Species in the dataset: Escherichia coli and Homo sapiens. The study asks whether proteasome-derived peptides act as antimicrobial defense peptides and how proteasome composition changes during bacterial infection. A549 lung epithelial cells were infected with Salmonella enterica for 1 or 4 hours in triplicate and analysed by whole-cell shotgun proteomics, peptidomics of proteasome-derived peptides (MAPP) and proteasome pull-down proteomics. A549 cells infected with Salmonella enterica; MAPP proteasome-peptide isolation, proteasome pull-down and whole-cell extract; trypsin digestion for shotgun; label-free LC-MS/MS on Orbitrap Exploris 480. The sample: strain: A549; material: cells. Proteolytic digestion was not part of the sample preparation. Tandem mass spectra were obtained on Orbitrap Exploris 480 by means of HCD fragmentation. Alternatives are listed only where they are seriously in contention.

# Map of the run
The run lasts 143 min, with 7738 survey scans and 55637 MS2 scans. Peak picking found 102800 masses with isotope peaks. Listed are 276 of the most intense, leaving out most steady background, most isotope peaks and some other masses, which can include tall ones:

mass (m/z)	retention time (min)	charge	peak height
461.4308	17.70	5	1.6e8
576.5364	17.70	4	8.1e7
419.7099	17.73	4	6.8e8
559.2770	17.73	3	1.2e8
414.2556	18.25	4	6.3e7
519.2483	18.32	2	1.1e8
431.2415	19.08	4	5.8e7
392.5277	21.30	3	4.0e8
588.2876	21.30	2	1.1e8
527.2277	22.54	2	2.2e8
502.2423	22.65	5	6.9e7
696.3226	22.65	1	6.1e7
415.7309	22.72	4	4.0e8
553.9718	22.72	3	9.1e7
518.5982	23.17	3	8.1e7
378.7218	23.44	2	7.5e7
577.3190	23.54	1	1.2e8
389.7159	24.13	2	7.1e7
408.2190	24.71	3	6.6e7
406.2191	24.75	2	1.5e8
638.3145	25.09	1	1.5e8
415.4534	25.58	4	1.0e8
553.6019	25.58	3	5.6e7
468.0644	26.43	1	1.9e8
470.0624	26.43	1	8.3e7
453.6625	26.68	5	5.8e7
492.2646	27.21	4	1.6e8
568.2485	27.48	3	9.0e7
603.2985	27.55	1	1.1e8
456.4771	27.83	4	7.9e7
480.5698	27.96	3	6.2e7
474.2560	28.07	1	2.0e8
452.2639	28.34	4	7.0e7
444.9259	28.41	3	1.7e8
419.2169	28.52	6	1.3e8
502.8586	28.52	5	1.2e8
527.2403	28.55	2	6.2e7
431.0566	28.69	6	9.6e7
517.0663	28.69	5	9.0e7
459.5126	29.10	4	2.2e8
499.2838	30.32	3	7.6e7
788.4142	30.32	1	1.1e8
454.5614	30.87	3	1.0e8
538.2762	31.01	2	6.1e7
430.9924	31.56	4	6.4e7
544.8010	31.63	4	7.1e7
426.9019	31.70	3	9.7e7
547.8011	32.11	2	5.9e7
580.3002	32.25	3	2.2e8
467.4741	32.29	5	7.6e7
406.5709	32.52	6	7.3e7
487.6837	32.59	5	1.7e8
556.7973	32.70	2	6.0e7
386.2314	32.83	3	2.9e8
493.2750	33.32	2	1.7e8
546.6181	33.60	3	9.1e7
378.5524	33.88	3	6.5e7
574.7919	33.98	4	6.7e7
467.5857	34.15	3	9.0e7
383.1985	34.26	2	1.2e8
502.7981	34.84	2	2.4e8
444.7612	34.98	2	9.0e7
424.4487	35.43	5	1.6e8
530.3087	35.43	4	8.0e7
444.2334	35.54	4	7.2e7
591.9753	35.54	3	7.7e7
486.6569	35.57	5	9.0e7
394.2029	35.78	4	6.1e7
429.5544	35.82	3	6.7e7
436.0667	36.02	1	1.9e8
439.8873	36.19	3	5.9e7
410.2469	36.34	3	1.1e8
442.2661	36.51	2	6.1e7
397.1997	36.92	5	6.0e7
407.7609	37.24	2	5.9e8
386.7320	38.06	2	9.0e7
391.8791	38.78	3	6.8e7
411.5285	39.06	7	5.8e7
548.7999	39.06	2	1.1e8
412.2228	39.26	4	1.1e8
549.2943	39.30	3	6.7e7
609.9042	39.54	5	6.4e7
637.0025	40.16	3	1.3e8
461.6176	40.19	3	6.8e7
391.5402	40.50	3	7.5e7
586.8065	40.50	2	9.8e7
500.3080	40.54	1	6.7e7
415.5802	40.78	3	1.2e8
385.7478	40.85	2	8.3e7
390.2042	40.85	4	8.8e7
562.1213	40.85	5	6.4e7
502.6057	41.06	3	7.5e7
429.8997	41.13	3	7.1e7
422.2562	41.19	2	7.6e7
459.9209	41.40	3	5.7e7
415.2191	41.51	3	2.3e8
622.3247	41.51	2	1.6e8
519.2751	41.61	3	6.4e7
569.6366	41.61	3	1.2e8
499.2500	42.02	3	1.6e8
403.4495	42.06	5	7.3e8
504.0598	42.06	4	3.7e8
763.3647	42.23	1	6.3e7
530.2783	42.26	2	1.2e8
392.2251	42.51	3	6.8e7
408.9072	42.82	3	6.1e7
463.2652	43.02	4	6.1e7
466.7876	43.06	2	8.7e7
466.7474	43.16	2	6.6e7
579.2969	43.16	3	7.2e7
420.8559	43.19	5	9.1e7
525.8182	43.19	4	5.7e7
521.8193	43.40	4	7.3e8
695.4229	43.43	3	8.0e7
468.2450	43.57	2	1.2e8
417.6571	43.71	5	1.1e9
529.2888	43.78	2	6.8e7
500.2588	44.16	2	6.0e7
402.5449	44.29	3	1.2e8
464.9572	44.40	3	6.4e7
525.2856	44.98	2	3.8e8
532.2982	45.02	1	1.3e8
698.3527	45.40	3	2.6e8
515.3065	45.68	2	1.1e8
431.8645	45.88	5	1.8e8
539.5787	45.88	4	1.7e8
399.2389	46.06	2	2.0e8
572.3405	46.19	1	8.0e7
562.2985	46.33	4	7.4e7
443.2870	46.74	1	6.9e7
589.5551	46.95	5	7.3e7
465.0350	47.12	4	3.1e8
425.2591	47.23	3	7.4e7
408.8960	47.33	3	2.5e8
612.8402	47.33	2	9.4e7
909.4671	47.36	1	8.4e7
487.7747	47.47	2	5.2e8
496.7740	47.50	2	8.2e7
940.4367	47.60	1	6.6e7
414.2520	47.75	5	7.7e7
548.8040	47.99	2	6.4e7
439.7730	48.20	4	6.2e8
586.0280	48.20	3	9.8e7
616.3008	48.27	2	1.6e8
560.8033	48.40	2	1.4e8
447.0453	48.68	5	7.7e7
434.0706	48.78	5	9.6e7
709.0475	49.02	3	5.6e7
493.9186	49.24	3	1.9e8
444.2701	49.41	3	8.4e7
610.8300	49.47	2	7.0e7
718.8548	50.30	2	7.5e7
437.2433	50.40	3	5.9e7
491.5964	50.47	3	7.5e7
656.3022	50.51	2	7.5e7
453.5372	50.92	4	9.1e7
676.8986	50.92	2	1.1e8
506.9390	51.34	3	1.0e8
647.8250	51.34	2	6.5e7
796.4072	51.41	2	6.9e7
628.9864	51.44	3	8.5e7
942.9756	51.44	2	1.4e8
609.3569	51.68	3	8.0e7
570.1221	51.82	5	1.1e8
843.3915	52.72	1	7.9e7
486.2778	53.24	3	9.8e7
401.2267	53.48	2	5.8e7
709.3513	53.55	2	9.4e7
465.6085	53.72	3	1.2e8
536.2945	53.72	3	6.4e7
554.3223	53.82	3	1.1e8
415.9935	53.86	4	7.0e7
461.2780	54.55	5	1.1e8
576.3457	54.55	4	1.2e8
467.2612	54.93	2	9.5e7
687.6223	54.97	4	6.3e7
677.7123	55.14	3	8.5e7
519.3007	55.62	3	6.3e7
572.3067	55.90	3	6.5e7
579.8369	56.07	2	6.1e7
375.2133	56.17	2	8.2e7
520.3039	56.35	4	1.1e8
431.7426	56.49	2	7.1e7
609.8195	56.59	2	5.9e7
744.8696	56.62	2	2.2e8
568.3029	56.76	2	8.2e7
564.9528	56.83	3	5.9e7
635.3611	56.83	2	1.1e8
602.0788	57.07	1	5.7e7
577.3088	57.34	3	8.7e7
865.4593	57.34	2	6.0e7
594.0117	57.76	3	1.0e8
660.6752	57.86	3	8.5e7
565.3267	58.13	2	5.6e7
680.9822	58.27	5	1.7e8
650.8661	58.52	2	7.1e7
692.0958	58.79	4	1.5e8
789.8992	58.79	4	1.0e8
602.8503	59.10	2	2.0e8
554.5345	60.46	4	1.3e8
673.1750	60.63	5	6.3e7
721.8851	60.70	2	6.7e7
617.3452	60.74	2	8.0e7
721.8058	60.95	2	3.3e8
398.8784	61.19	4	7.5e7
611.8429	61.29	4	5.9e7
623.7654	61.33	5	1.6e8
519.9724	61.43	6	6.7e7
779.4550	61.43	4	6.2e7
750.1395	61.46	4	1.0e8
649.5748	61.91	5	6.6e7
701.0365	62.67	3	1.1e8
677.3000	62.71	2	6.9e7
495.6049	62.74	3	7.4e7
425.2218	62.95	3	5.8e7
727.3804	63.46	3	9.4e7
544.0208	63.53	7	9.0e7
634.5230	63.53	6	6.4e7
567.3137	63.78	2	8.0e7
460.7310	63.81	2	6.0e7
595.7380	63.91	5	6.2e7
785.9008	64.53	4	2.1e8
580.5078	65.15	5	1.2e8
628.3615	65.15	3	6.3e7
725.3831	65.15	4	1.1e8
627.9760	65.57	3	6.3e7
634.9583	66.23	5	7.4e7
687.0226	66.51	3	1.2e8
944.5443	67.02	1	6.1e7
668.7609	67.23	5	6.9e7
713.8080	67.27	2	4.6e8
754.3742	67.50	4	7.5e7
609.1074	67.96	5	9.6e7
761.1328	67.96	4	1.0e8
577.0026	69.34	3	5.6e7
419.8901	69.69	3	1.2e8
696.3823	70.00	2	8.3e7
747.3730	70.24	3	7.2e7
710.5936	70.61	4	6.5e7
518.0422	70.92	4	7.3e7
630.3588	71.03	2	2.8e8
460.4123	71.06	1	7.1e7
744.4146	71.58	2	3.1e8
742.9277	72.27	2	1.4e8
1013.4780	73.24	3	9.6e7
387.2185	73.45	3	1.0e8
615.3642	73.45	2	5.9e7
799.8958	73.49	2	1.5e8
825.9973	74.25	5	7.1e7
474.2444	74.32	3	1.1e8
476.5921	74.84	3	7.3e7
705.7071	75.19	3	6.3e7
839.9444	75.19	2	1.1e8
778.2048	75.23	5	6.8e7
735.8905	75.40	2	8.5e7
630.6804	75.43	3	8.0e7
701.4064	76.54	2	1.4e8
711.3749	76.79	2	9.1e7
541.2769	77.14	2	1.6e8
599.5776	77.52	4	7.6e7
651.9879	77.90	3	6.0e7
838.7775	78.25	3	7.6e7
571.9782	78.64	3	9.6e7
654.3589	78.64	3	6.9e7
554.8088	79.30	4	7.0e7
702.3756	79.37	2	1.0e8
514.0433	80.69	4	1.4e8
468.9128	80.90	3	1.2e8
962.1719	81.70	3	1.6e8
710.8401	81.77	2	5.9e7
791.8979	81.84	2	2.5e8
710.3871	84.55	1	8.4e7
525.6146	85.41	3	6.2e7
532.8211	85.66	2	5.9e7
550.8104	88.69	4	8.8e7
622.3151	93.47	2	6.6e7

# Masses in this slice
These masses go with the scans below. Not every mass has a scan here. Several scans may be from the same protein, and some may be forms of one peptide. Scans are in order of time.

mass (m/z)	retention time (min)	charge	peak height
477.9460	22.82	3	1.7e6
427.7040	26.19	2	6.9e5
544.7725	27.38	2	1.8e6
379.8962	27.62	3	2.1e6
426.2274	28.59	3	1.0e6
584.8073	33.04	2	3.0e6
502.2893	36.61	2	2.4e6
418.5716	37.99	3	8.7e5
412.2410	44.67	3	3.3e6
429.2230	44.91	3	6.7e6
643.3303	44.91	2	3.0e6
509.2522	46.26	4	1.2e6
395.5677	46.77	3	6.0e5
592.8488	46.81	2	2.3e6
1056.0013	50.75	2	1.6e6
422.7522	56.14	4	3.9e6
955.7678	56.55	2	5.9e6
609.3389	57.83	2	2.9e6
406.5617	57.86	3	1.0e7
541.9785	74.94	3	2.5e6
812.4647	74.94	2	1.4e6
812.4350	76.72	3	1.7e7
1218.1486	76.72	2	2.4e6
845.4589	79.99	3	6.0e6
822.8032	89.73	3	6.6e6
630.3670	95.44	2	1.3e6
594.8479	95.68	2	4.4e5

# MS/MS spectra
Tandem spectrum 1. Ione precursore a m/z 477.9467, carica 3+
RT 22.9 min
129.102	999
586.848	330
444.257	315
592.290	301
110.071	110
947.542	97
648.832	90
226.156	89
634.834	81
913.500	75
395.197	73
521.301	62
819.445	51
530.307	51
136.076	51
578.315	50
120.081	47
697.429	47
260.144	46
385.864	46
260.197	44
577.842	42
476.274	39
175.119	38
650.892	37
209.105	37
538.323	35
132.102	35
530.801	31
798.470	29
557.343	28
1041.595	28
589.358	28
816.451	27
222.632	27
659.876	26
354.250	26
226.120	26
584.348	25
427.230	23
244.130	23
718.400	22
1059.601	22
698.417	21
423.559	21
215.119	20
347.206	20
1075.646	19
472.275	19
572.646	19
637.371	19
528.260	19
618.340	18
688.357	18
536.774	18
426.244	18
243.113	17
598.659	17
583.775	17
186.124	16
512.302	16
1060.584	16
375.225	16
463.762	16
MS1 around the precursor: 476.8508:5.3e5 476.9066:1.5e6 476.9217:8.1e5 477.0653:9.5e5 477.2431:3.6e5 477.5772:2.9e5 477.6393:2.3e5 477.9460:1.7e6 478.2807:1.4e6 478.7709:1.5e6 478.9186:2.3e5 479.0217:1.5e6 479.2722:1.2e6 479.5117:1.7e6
First choice: MKPKKTEITDKL
How sure: 0.99
Labelled peaks: y10++ at 586.848, y8 at 947.542, y7 at 819.445, b10-NH3++ at 578.315, int PKKTEI at 697.429, b2 at 260.144, y2 at 260.197, y10-H2O++ at 577.842, y4 at 476.274, y11++ at 650.892, y9++ at 538.323, y1 at 132.102, y5 at 589.358, int KPK at 354.250, y6 at 718.400, y9 at 1075.646, p-NH3+++ at 472.275, b2-NH3 at 243.113, y3 at 375.225

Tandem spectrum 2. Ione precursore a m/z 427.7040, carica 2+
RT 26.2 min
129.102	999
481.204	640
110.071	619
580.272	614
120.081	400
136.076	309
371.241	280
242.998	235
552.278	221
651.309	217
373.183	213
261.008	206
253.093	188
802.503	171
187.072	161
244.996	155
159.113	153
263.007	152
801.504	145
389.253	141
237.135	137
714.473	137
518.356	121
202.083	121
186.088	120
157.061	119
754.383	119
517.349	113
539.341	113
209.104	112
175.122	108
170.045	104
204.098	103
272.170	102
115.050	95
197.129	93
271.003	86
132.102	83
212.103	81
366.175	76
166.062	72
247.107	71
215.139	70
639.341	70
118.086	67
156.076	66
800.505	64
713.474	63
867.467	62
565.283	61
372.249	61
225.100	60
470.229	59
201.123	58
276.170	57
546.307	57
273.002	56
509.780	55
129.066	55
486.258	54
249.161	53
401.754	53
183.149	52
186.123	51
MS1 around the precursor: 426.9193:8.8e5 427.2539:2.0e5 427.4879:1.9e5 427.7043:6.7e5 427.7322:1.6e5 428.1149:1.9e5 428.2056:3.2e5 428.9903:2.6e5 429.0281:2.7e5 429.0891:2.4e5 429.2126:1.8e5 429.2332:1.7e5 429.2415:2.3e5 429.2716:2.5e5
First choice: HDLDVANA
How sure: 0.85
Labelled peaks: b4 at 481.204, imm H at 110.071, b5 at 580.272, a5 at 552.278, b6 at 651.309, b2 at 253.093, y2-NH3 at 187.072, y2-H2O at 186.088, y2 at 204.098, b3 at 366.175, a2 at 225.100

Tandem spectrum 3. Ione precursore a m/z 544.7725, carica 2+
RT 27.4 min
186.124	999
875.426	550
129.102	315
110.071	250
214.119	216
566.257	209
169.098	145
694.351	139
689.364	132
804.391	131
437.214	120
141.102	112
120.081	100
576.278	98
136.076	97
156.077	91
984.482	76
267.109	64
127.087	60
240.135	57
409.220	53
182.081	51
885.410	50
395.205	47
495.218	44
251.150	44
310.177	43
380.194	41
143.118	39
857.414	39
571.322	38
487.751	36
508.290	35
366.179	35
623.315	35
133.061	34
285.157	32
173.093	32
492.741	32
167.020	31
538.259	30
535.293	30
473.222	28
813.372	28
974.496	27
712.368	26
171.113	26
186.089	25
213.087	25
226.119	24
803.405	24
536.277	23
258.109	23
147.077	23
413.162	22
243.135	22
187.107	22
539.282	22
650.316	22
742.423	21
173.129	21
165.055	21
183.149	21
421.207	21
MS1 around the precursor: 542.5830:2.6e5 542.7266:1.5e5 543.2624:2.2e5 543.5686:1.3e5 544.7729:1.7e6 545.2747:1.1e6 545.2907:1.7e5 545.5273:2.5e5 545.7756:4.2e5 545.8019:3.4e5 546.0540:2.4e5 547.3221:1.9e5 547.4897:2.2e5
First choice: no confident match

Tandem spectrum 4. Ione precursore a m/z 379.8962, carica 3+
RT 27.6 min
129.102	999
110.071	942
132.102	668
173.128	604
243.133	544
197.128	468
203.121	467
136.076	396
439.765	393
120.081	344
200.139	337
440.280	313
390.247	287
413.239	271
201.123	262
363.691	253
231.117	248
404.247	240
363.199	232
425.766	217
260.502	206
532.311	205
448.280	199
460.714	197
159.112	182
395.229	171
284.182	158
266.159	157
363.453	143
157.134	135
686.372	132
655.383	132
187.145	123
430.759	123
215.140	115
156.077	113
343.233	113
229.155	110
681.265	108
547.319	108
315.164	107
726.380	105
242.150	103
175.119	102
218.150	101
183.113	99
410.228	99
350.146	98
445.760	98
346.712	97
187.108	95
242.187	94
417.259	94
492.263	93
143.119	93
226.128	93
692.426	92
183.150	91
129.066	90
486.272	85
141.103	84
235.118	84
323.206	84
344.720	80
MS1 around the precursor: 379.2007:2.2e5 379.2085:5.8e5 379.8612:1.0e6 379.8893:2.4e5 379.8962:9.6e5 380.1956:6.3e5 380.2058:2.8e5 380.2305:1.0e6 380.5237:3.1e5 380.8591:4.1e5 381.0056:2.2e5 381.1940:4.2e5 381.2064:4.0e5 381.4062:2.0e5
First choice: HKGGKLSVAQL
How sure: 0.90
Labelled peaks: imm H at 110.071, y1 at 132.102, y2-NH3 at 243.133, b9++ at 439.765, y4-NH3 at 413.239, b8++ at 404.247, b2 at 266.159, b9-H2O++ at 430.759, y2-H2O at 242.150

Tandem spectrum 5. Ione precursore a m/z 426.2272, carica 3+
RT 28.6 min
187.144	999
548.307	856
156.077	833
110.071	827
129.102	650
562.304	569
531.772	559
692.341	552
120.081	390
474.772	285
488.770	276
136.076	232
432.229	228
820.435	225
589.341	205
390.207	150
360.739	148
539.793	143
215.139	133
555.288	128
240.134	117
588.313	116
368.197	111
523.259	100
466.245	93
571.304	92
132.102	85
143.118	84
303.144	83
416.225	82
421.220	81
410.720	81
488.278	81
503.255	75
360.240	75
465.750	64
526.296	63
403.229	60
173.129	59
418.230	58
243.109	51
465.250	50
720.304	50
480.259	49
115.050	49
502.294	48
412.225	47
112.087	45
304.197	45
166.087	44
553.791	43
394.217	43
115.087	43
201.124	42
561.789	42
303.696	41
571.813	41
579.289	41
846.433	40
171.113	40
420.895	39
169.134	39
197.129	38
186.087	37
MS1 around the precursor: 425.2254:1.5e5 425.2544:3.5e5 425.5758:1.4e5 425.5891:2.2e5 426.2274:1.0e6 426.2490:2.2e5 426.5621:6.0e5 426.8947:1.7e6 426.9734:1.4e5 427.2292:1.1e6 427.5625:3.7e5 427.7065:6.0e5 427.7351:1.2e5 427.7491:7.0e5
First choice: TLGGQKCSVIRD
How sure: 0.99
Labelled peaks: a2 at 187.144, y10++ at 531.772, y6 at 692.341, y7 at 820.435, b2 at 215.139, y11++ at 588.313, y10-NH3++ at 523.259, y7++ at 410.720, y9++ at 503.255, y8-H2O++ at 465.750, y3 at 403.229, int GGQ at 243.109, y4 at 502.294, imm R-NH3 at 112.087, b2-H2O at 197.129

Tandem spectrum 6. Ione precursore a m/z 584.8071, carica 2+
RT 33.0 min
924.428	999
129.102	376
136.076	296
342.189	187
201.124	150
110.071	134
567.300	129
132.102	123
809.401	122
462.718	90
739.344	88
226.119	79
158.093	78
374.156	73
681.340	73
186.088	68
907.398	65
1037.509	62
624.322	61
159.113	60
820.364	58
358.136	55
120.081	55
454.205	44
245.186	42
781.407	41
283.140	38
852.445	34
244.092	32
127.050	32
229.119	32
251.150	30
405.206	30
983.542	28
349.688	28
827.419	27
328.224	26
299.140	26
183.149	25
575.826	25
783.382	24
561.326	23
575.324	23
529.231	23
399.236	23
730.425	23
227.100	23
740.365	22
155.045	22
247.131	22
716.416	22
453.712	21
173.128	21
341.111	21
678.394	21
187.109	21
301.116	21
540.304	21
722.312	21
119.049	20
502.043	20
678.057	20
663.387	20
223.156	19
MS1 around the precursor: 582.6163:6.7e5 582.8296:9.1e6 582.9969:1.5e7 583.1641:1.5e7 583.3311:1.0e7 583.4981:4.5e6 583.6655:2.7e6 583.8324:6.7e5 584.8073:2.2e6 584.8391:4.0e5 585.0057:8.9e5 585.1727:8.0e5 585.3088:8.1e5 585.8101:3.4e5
First choice: NARPQGGQDIL
How sure: 0.99
Labelled peaks: b9 at 924.428, b3 at 342.189, int DI-CO at 201.124, b5 at 567.300, y1 at 132.102, b8 at 809.401, b9++ at 462.718, int PQ at 226.119, a2 at 158.093, b7 at 681.340, b2 at 186.088, b9-NH3 at 907.398, b10 at 1037.509, b6 at 624.322, int GGQD at 358.136, b9-NH3++ at 454.205, y2 at 245.186, a8 at 781.407, int PQG at 283.140, int QD at 244.092, int DI at 229.119, b8++ at 405.206, y8 at 827.419, b9-H2O++ at 453.712, int GQD at 301.116

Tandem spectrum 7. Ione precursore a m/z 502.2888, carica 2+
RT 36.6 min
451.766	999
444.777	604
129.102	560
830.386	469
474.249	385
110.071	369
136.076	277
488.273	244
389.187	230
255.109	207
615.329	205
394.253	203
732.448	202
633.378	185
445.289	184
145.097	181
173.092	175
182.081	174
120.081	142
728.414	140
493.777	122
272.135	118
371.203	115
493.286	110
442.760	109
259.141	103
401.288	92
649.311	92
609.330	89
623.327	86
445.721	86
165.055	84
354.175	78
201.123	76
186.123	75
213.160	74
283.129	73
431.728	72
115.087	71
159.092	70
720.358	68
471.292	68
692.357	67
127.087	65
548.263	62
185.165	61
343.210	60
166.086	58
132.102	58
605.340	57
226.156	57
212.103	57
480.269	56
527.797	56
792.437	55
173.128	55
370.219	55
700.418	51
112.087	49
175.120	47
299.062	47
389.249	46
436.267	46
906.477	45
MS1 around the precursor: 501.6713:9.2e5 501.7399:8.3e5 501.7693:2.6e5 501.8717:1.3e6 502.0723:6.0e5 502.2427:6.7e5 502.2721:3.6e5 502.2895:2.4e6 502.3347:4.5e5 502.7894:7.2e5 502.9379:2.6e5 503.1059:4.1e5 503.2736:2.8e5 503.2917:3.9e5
First choice: DRVMIIRT
How sure: 0.99
Labelled peaks: y7++ at 444.777, b2-NH3 at 255.109, b5 at 615.329, y6 at 732.448, y5 at 633.378, b6 at 728.414, p-NH3++ at 493.777, b2 at 272.135, b3 at 371.203, p-H2O++ at 493.286, b7++ at 442.760, y2-NH3 at 259.141, b3-NH3 at 354.175, a3 at 343.210, a6 at 700.418, imm R-NH3 at 112.087, y3 at 389.249, y7-NH3++ at 436.267

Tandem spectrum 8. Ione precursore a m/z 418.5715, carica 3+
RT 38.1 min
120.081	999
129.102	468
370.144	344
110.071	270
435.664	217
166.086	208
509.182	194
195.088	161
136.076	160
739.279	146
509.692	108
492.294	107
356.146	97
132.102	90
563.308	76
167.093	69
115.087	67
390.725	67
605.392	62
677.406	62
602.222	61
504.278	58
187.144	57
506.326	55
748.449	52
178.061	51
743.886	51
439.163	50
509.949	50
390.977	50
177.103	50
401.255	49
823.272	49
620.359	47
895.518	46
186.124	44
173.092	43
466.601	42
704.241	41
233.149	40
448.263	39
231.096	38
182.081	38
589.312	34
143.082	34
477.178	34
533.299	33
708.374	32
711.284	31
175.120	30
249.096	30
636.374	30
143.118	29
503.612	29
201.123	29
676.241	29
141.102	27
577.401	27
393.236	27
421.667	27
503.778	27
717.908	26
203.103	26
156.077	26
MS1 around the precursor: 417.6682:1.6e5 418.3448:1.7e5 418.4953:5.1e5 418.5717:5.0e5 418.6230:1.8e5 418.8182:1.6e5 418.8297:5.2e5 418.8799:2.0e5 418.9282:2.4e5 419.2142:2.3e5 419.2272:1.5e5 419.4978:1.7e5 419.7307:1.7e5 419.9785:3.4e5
First choice: KTEFAGKGLRF
How sure: 0.99
Labelled peaks: imm F at 120.081, y1 at 166.086, y4 at 492.294, y10++ at 563.308, y6 at 677.406, y7 at 748.449, y8 at 895.518, y8++ at 448.263, y9-H2O++ at 503.778

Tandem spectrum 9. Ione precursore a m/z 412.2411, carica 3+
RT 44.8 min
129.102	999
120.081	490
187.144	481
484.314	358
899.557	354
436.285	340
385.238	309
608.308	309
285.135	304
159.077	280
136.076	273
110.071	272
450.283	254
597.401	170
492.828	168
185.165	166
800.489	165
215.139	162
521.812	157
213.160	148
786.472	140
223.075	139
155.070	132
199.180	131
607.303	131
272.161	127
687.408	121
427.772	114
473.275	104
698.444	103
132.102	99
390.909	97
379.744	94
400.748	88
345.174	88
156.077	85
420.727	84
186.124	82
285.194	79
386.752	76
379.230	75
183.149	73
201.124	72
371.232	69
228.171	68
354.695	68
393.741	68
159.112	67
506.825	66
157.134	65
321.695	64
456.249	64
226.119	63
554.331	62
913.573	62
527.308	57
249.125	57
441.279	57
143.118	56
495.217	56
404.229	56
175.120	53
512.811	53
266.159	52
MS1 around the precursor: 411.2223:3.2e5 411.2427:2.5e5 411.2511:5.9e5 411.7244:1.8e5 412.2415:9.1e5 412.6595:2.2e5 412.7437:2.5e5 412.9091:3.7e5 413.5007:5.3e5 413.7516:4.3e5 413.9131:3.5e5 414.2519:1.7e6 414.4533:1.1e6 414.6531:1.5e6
First choice: KTDKTLVLLM[+15.9949]G
How sure: 0.90
Labelled peaks: y5-CH4SO at 484.314, b8 at 899.557, y2-CH4SO at 159.077, b8++ at 450.283, y6-CH4SO at 597.401, b7 at 786.472, y2 at 223.075, y3-CH4SO at 272.161, b6 at 687.408, b4 at 473.275, y7-CH4SO at 698.444, p-CH4SO+++ at 390.909, b3 at 345.174, b7++ at 393.741, b9++ at 506.825, b4-NH3 at 456.249, b8-H2O++ at 441.279

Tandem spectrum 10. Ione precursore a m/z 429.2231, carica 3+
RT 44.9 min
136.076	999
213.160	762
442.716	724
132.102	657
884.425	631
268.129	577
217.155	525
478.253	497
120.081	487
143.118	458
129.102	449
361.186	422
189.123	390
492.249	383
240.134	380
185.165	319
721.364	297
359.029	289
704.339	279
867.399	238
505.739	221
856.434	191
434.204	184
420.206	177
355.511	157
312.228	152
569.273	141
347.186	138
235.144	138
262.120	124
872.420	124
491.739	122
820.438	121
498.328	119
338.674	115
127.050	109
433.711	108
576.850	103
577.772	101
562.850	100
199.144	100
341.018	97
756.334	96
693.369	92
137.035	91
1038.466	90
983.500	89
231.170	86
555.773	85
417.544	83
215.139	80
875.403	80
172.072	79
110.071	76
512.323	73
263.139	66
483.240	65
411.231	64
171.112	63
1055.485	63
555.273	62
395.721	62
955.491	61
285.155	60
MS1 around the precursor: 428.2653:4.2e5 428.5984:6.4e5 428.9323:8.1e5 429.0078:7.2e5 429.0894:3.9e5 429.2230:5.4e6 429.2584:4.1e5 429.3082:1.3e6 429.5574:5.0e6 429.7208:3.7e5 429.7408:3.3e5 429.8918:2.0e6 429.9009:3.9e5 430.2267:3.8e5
First choice: KDRSSFYVNGL
How sure: 0.99
Labelled peaks: imm Y at 136.076, b7++ at 442.716, y1 at 132.102, b7 at 884.425, imm F at 120.081, b6++ at 361.186, y2 at 189.123, b8++ at 492.249, b6 at 721.364, b6-NH3 at 704.339, b7-NH3 at 867.399, a7 at 856.434, b7-NH3++ at 434.204, b10-NH3++ at 569.273, int YV-CO at 235.144, b7-H2O++ at 433.711, a6 at 693.369, b8 at 983.500, int NG at 172.072, int YV at 263.139, b8-H2O++ at 483.240, y2-H2O at 171.112, y3-H2O at 285.155

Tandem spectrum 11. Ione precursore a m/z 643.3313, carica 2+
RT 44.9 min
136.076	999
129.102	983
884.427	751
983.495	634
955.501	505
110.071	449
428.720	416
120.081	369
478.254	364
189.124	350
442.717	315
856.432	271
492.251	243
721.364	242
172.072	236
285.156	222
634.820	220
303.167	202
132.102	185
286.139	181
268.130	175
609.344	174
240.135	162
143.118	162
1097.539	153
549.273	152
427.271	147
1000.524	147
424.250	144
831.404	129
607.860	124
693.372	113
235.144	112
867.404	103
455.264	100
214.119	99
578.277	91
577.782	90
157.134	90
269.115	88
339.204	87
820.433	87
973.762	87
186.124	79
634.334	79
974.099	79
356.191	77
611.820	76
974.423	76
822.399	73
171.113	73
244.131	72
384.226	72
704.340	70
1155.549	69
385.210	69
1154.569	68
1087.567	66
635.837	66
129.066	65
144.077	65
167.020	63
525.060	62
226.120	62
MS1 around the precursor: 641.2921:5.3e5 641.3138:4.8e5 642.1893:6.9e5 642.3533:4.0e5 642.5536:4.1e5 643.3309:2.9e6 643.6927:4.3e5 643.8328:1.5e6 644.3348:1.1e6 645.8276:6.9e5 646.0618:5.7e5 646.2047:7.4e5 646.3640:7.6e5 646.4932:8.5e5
The same neutral mass as scan 10, at another charge and at about the same time. Shared peaks include that scan's b6, b7, b7++, b8, b8++, y1 and y2.
First choice: KDRSSFYVNGL
How sure: 0.99
Labelled peaks: imm Y at 136.076, b7 at 884.427, b8 at 983.495, a8 at 955.501, imm F at 120.081, y2 at 189.124, b7++ at 442.717, a7 at 856.432, b8++ at 492.251, b6 at 721.364, int NG at 172.072, y3-H2O at 285.156, p-NH3++ at 634.820, y3 at 303.167, y1 at 132.102, y3-NH3 at 286.139, b9 at 1097.539, b9++ at 549.273, a6 at 693.372, b7-NH3 at 867.404, int VN at 214.119, b10++ at 577.782, int VN-CO at 186.124, y2-H2O at 171.113, b2 at 244.131, y4-H2O at 384.226, b6-NH3 at 704.340, y4-NH3 at 385.210, b10 at 1154.569, int NG-CO at 144.077, b2-H2O at 226.120

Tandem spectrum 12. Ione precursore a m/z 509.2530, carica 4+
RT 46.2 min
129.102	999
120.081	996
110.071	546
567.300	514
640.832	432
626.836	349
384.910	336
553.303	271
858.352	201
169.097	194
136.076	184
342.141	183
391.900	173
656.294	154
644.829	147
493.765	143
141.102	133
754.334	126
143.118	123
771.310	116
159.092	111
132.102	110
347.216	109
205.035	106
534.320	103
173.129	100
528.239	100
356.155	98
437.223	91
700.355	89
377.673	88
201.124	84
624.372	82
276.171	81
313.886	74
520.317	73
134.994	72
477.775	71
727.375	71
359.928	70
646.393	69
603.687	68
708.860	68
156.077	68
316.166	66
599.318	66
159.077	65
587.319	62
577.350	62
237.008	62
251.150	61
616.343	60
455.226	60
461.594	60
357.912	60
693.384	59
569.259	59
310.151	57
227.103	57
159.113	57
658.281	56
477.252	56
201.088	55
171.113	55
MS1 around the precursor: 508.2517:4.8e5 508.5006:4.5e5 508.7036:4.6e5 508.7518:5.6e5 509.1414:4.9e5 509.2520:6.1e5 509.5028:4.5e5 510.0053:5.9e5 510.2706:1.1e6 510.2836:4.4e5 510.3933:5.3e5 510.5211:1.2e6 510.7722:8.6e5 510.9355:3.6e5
First choice: TVQRCREIFFPETAHEA
How sure: 0.90
Labelled peaks: imm F at 120.081, imm H at 110.071, b9++ at 567.300, b10++ at 640.832, b8++ at 493.765, y7 at 754.334, a2 at 173.129, y5 at 528.239, y3 at 356.155, b7++ at 437.223, y7++ at 377.673, b2 at 201.124, b6-NH3 at 727.375, int TAH at 310.151, y2-H2O at 201.088

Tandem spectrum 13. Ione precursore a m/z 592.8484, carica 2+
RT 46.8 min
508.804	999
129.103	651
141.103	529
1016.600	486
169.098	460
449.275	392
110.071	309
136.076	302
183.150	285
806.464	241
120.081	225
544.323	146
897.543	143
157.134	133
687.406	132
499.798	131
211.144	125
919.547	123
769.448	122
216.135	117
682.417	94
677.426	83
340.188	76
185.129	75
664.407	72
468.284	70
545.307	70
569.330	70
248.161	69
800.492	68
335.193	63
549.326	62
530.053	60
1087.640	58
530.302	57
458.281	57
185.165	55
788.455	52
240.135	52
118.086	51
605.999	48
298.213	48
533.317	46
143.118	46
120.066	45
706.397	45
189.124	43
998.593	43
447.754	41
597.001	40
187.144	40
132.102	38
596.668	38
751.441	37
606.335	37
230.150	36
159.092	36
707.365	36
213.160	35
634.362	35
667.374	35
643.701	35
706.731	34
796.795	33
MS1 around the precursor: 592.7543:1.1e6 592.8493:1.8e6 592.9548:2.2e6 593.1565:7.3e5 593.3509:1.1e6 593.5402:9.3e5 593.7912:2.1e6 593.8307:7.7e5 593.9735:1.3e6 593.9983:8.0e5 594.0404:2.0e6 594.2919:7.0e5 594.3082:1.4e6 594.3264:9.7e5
First choice: PAPIEKTISKT
How sure: 0.99
Labelled peaks: y9++ at 508.804, a2 at 141.103, y9 at 1016.600, b2 at 169.098, int PI-CO at 183.150, y7 at 806.464, y10++ at 544.323, y9-H2O++ at 499.798, int PI at 211.144, y8 at 919.547, int SK at 216.135, int PIEKTI at 682.417, y6 at 677.426, int PIE at 340.188, int PIEK at 468.284, int PIEKT at 569.330, y2 at 248.161, y3 at 335.193, y5 at 549.326, y10 at 1087.640, y7-H2O at 788.455, b10++ at 533.317, y1 at 120.066, y9-H2O at 998.593, y2-H2O at 230.150

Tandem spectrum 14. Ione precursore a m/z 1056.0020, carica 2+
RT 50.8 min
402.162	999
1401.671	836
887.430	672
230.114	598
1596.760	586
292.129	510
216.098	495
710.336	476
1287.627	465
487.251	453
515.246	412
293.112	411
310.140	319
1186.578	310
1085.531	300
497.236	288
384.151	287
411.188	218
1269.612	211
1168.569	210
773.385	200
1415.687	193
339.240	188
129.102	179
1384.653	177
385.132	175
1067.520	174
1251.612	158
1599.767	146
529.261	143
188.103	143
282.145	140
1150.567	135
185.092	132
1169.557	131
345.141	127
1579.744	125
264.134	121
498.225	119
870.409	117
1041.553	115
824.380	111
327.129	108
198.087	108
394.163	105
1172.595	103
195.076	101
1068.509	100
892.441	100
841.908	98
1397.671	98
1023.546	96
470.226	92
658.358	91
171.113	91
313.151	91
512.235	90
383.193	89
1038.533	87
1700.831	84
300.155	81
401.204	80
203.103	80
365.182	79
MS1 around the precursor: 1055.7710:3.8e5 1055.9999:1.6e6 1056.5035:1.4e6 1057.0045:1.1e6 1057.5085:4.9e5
First choice: NTEGIPIKSTMDNPTTTQY
How sure: 0.99
Labelled peaks: b4 at 402.162, b13 at 1401.671, int TQ at 230.114, y14 at 1596.760, y2-H2O at 292.129, b2 at 216.098, y6 at 710.336, b12 at 1287.627, a5 at 487.251, b5 at 515.246, y2-NH3 at 293.112, y2 at 310.140, b5-H2O at 497.236, b4-H2O at 384.151, y3 at 411.188, b12-H2O at 1269.612, int PIK at 339.240, b13-NH3 at 1384.653, b4-NH3 at 385.132, b15 at 1599.767, int PTTTQ at 529.261, a2 at 188.103, int EGI-H2O at 282.145, int TT-H2O at 185.092, b3 at 345.141, y14-NH3 at 1579.744, b5-NH3 at 498.225, b10 at 1041.553, y7 at 824.380, b3-H2O at 327.129, b2-H2O at 198.087, y3-NH3 at 394.163, b11 at 1172.595, b16-H2O++ at 841.908, b10-H2O at 1023.546, int PIKSTM at 658.358, int GI at 171.113, int NPT at 313.151, y4 at 512.235, b16 at 1700.831, int EGI at 300.155, int TEGI at 401.204, int TT at 203.103

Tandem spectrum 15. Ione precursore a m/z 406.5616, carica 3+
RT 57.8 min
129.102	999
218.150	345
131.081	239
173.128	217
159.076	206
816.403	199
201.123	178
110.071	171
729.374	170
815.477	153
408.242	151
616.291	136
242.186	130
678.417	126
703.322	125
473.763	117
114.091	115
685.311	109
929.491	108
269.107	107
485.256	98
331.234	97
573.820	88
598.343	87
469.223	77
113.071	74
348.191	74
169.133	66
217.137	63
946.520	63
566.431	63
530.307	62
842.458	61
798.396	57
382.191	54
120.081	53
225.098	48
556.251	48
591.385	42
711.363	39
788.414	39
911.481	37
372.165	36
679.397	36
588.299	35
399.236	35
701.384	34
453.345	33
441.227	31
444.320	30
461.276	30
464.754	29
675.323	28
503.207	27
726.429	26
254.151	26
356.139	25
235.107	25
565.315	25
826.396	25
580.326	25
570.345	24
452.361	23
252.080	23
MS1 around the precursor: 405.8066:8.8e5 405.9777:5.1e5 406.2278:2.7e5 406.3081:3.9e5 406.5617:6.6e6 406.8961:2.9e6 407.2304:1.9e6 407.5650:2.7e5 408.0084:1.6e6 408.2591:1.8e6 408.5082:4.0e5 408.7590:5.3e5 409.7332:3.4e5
First choice: ASLMHSFILKA
How sure: 0.99
Labelled peaks: y2 at 218.150, a2 at 131.081, b2 at 159.076, y2-NH3 at 201.123, imm H at 110.071, y7 at 815.477, y7++ at 408.242, y6 at 678.417, y8++ at 473.763, y8-NH3 at 929.491, y3 at 331.234, y10++ at 573.820, int SLMH at 469.223, int SFI at 348.191, y8 at 946.520, y9++ at 530.307, int LMH at 382.191, imm F at 120.081, y5 at 591.385, int HSF at 372.165, y7-H2O++ at 399.236, y4 at 444.320, int SFIL at 461.276, y8-H2O++ at 464.754, int MHSF at 503.207, b3-H2O at 254.151, int MHS at 356.139

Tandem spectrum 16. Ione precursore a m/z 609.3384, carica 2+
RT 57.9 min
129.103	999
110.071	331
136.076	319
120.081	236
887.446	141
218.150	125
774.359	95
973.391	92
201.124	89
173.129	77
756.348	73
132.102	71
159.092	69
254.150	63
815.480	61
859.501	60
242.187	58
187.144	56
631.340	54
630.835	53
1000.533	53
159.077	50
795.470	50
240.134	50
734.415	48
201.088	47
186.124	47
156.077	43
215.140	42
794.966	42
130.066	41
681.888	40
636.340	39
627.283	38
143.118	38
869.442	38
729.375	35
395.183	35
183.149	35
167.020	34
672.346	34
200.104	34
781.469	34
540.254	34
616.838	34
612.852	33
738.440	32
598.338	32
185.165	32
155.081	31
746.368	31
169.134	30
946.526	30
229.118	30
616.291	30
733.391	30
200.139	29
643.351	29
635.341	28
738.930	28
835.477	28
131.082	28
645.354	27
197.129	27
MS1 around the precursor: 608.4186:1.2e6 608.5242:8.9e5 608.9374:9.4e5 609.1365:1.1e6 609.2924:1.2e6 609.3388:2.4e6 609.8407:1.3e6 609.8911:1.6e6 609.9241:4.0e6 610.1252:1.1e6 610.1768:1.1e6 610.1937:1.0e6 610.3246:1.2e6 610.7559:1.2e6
The same neutral mass as scan 15, at another charge and at about the same time. The peaks in common include that scan's b2, y2, y7 and y8.
First choice: ASLMHSFILKA
How sure: 0.99
Labelled peaks: imm H at 110.071, imm F at 120.081, b8 at 887.446, y2 at 218.150, b7 at 774.359, y2-NH3 at 201.124, b7-H2O at 756.348, b3-H2O at 254.150, y7 at 815.480, b9 at 1000.533, b2 at 159.077, b8-H2O at 869.442, a7 at 746.368, y8 at 946.526, y2-H2O at 200.139, a2 at 131.082

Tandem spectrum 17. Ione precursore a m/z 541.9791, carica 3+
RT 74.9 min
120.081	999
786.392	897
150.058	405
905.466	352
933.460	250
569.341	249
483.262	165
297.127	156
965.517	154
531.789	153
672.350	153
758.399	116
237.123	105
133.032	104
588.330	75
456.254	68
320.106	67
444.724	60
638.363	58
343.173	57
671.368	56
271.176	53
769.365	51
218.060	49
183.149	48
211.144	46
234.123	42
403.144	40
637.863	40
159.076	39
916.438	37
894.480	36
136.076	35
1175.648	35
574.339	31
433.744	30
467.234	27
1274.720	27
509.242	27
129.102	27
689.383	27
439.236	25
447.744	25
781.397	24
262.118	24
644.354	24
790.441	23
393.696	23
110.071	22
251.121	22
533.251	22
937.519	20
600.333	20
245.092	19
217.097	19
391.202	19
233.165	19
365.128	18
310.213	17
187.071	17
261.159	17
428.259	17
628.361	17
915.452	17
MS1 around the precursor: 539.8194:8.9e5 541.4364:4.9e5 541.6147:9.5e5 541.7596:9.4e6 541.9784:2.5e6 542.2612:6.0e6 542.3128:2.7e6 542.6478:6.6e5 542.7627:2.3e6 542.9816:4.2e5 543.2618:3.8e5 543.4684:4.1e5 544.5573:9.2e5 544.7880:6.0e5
First choice: HRALESSIAPIVIFA
How sure: 0.99
Labelled peaks: imm F at 120.081, b9++ at 483.262, b9 at 965.517, b10++ at 531.789, y2 at 237.123, b11++ at 588.330, b12++ iso1 at 638.363, b12++ at 637.863, b8 at 894.480, b11 at 1175.648, b12 at 1274.720, b8++ at 447.744, b7 at 781.397, imm H at 110.071, a9 at 937.519, b7++ at 391.202, int PIV at 310.213

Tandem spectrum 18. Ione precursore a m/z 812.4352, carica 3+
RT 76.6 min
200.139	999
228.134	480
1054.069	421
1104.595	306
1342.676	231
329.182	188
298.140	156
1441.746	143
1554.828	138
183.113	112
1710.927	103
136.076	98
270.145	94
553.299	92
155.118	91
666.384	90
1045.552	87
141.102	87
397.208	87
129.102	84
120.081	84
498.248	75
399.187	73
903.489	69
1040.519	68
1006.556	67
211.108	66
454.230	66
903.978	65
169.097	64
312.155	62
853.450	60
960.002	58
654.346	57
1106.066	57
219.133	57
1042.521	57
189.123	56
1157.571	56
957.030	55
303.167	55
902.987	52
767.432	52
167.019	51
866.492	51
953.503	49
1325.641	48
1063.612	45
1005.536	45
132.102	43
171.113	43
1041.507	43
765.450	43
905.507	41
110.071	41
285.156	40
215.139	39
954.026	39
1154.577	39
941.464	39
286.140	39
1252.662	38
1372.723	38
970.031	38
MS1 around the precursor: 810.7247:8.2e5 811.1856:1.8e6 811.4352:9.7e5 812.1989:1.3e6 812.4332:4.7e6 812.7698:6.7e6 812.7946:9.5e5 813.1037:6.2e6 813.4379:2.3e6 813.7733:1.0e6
Compared with scan 11, the neutral mass is about 1149.64 Da heavier. The peaks in common include scan 11's y1, y2 and y3.
First choice: NITPAEVGVLVGKDRSSFYVNGL
How sure: 0.99
Labelled peaks: a2 at 200.139, b2 at 228.134, y20++ at 1054.069, y21++ at 1104.595, y12 at 1342.676, b3 at 329.182, int PAE at 298.140, y13 at 1441.746, y14 at 1554.828, y16 at 1710.927, imm Y at 136.076, int TPA at 270.145, int PAEVGV at 553.299, y20-NH3++ at 1045.552, int PA-CO at 141.102, int PAEV at 397.208, imm F at 120.081, int TPAE at 399.187, b2-NH3 at 211.108, int PAEVG at 454.230, int PA at 169.097, b3-NH3 at 312.155, y9 at 1042.521, y2 at 189.123, y10 at 1157.571, y3 at 303.167, y12-NH3 at 1325.641, y19++ at 1005.536, y1 at 132.102, y2-H2O at 171.113, y17++ at 905.507, y3-H2O at 285.156, int IT at 215.139, y3-NH3 at 286.140, y18++ at 970.031

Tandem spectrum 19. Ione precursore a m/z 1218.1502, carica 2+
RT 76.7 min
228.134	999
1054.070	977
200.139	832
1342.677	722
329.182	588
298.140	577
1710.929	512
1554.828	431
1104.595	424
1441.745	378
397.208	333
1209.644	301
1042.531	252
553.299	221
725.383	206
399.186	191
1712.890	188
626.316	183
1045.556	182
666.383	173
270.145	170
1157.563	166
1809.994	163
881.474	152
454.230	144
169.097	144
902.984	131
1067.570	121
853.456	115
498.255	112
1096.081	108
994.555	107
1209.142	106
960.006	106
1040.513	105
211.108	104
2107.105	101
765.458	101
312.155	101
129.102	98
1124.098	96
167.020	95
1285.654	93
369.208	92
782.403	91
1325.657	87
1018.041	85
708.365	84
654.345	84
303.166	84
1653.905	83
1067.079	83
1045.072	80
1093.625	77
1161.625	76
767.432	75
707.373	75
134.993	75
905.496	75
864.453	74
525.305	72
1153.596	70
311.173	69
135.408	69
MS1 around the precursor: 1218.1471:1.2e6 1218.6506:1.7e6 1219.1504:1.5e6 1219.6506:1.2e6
The same neutral mass as scan 18, in a different charge state and at about the same time. The peaks in common include that scan's y10, y12, y13, y14, y16, y17++, y20++ and y21++.
First choice: NITPAEVGVLVGKDRSSFYVNGL
How sure: 0.99
Labelled peaks: b2 at 228.134, y20++ at 1054.070, a2 at 200.139, y12 at 1342.677, b3 at 329.182, int PAE at 298.140, y16 at 1710.929, y14 at 1554.828, y21++ at 1104.595, y13 at 1441.745, int PAEV at 397.208, p-NH3++ at 1209.644, y9 at 1042.531, int PAEVGV at 553.299, b7 at 725.383, int TPAE at 399.186, b6 at 626.316, y20-NH3++ at 1045.556, int TPA at 270.145, y10 at 1157.563, y17 at 1809.994, b9 at 881.474, int PAEVG at 454.230, int PA at 169.097, y21-NH3++ at 1096.081, b10 at 994.555, p-H2O++ at 1209.142, b2-NH3 at 211.108, y20 at 2107.105, b3-NH3 at 312.155, b21++ at 1124.098, y11 at 1285.654, b8 at 782.403, y12-NH3 at 1325.657, b7-NH3 at 708.365, y3 at 303.166, y15 at 1653.905, b20++ at 1067.079, b11 at 1093.625, b7-H2O at 707.373, y17++ at 905.496, b9-NH3 at 864.453, b3-H2O at 311.173

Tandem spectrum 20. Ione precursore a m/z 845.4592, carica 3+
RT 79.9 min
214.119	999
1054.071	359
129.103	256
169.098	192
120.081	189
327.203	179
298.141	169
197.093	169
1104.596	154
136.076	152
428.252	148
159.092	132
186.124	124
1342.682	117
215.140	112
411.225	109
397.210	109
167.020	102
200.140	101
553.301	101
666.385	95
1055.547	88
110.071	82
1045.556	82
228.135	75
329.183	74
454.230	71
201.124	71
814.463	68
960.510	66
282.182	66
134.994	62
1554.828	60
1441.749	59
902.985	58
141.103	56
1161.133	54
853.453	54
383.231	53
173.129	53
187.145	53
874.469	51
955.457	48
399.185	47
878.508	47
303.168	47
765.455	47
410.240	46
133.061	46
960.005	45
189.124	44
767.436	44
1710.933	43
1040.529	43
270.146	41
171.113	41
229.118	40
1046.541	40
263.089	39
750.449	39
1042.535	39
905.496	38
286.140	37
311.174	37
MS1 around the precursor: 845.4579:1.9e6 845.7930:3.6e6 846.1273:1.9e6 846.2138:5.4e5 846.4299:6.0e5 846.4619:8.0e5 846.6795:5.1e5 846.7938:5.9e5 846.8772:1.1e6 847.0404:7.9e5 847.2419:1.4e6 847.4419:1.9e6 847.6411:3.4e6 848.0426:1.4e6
Relative to scan 19, this peptide measures about 99.07 Da heavier. Recurring here: scan 19's y9, y12, y13, y14, y16, y17++, y20++ and y21++. Shifted by that mass: scan 19's b2 to 327.203 (b3 here), b3 to 428.252 (b4 here).
First choice: VNITPAEVGVLVGKDRSSFYVNGL
How sure: 0.90
Labelled peaks: b2 at 214.119, y20++ at 1054.071, int PA at 169.098, imm F at 120.081, b3 at 327.203, int PAE at 298.141, b2-NH3 at 197.093, y21++ at 1104.596, imm Y at 136.076, b4 at 428.252, a2 at 186.124, y12 at 1342.682, int IT at 215.140, b4-NH3 at 411.225, int PAEV at 397.210, int NI-CO at 200.140, int PAEVGV at 553.301, y20-NH3++ at 1045.556, int NI at 228.135, int NIT at 329.183, int PAEVG at 454.230, int EV-CO at 201.124, y14 at 1554.828, y13 at 1441.749, int PA-CO at 141.103, y22++ at 1161.133, int ITPA at 383.231, int IT-CO at 187.145, y3 at 303.168, b4-H2O at 410.240, y2 at 189.124, y16 at 1710.933, int TPA at 270.146, y2-H2O at 171.113, int EV at 229.118, y9 at 1042.535, y17++ at 905.496, y3-NH3 at 286.140, int NIT-H2O at 311.174

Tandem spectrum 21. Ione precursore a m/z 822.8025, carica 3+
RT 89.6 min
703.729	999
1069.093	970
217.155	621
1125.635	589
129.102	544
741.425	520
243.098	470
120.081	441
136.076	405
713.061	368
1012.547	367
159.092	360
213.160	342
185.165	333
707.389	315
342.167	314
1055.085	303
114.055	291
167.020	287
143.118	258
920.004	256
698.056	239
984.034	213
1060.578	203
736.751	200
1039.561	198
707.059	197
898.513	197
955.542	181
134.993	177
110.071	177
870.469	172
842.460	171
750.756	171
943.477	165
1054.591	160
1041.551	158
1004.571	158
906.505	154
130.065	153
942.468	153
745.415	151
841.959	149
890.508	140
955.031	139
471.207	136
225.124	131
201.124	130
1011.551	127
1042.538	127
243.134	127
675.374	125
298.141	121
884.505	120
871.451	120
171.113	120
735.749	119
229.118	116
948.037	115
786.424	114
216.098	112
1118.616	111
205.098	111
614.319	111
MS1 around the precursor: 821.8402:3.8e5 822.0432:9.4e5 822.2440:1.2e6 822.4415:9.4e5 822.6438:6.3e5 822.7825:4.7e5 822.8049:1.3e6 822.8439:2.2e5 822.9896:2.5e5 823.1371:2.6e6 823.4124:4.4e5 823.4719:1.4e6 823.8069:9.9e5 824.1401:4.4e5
First choice: [+42.0106]-AEVEETLKRLQSQKGVQGIIVV
How sure: 0.99
Labelled peaks: b19++ at 1069.093, y2 at 217.155, b20++ at 1125.635, b2 at 243.098, b18++ at 1012.547, b3 at 342.167, b1 at 114.055, b16++ at 920.004, b17++ at 984.034, b19-NH3++ at 1060.578, b15++ at 870.469, b14++ iso1 at 842.460, b14++ at 841.959, b4 at 471.207

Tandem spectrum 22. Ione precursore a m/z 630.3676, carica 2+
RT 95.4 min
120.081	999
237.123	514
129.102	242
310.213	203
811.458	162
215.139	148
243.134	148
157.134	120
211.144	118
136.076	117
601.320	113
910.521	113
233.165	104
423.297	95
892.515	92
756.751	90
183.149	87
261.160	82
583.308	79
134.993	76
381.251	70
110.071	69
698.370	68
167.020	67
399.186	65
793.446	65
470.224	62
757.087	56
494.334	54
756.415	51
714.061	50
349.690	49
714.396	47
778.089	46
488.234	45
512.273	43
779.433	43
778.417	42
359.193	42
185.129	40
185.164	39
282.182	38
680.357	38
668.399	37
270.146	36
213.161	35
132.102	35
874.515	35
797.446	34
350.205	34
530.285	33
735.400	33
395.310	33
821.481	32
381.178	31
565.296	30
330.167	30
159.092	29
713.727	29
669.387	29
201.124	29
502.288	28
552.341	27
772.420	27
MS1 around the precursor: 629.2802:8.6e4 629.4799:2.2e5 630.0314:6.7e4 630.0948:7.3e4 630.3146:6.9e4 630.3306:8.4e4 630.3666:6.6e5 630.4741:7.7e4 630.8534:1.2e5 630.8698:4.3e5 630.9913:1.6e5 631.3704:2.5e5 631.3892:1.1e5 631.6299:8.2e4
Against scan 17, this peptide measures about 364.19 Da lighter. Recurring here: scan 17's y2. Shifted by that mass: scan 17's b8 to 530.285 (b5 here), b9 to 601.320 (b6 here), b11 to 811.458 (b8 here), b12 to 910.521 (b9 here).
First choice: LESSIAPIVIFA
How sure: 0.98
Labelled peaks: imm F at 120.081, y2 at 237.123, int PIV at 310.213, b8 at 811.458, a2 at 215.139, b2 at 243.134, int IA-CO at 157.134, int PI at 211.144, b6 at 601.320, b9 at 910.521, int IF-CO at 233.165, int PIVI at 423.297, b9-H2O at 892.515, int PI-CO at 183.149, int IF at 261.160, b6-H2O at 583.308, int APIV at 381.251, b7 at 698.370, b4-H2O at 399.186, b8-H2O at 793.446, b5-H2O at 512.273, int SSIA at 359.193, int IA at 185.129, int IV-CO at 185.164, int IAP at 282.182, b7-H2O at 680.357, int IV at 213.161, y3 at 350.205, b5 at 530.285, b3 at 330.167, int SI at 201.124, a5 at 502.288

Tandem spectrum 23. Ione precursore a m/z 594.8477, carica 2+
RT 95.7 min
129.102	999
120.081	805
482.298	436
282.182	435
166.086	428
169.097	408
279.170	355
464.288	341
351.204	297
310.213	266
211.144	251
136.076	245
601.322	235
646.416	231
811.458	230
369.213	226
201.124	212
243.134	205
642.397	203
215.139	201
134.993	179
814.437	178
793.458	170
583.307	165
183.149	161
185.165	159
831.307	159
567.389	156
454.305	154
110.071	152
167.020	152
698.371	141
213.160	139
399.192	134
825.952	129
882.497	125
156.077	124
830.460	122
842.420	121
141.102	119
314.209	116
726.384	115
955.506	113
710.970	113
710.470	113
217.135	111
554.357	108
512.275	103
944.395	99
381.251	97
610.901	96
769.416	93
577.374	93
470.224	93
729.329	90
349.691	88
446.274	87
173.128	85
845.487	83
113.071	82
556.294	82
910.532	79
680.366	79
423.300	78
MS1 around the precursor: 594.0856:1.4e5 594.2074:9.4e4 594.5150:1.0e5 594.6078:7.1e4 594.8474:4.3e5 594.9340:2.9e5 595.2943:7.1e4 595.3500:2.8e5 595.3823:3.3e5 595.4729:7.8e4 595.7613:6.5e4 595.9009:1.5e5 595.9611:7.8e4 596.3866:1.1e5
Compared with scan 22, this peptide measures about 71.04 Da lighter. Shared peaks include scan 22's b2, b6, b7, b8 and b9. Moved by the same mass: that scan's y2 to 166.086 (y1 here), y3 to 279.170 (y2 here).
First choice: LESSIAPIVIF
How sure: 0.99
Labelled peaks: imm F at 120.081, int IAP at 282.182, y1 at 166.086, y2 at 279.170, int PIV at 310.213, b6 at 601.322, b8 at 811.458, int SIAP at 369.213, b2 at 243.134, a2 at 215.139, b6-H2O at 583.307, b7 at 698.371, b4-H2O at 399.192, b5-H2O at 512.275, int APIV at 381.251, b9 at 910.532, b7-H2O at 680.366, int PIVI at 423.300

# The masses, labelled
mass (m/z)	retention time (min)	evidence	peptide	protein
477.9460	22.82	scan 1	MKPKKTEITDKL	RUVBL1
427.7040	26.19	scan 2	HDLDVANA	RUVBL1
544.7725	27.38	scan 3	unknown	-
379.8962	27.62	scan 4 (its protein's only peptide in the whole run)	HKGGKLSVAQL	EEF1AKMT4 (rests on one peptide)
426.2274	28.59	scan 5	TLGGQKCSVIRD	PFN1
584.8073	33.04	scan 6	NARPQGGQDIL	RUVBL1
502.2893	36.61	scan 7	DRVMIIRT	RUVBL1
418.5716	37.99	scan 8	KTEFAGKGLRF	PMM1
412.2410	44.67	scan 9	KTDKTLVLLM[+15.9949]G	PFN1
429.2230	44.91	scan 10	KDRSSFYVNGL	PFN1
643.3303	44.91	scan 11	KDRSSFYVNGL	PFN1
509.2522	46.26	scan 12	TVQRCREIFFPETAHEA	PMM1
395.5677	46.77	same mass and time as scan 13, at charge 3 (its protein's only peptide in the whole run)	PAPIEKTISKT	IGHG2 (or a close relative) (rests on one peptide)
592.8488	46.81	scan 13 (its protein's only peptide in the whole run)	PAPIEKTISKT	IGHG2 (or a close relative) (rests on one peptide)
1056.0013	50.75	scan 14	NTEGIPIKSTMDNPTTTQY	DYNLRB1
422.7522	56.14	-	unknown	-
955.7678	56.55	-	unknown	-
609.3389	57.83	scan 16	ASLMHSFILKA	DYNLRB1
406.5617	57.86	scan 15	ASLMHSFILKA	DYNLRB1
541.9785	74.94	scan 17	HRALESSIAPIVIFA	RUVBL1
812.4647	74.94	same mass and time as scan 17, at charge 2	HRALESSIAPIVIFA	RUVBL1
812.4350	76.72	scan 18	NITPAEVGVLVGKDRSSFYVNGL	PFN1
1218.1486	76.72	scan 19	NITPAEVGVLVGKDRSSFYVNGL	PFN1
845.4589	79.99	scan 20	VNITPAEVGVLVGKDRSSFYVNGL	PFN1
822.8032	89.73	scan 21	[+42.0106]-AEVEETLKRLQSQKGVQGIIVV	DYNLRB1
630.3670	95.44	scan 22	LESSIAPIVIFA	RUVBL1
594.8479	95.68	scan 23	LESSIAPIVIF	RUVBL1

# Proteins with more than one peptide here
- Scans 1, 2, 6, 7, 17, 22 and 23: 7 peptides of RuvB-like 1 (RUVBL1, Q9Y265). These scans cover residues 241-257, 264-275, 316-330 and 356-363 of its 456 residues.
- Scans 5, 9, 10, 11, 18, 19 and 20: 5 peptides of Profilin-1 (PFN1, P07737). These scans cover residues 41-76 and 105-115 of its 140 residues.
- Scans 8 and 12: 2 peptides of Phosphomannomutase 1 (PMM1, Q92871). These scans cover residues 171-181 and 246-262 of its 262 residues.
- Scans 14, 15, 16 and 21: 3 peptides of Dynein light chain roadblock-type 1 (DYNLRB1, Q9NP97). These scans cover residues 2-53 of its 96 residues.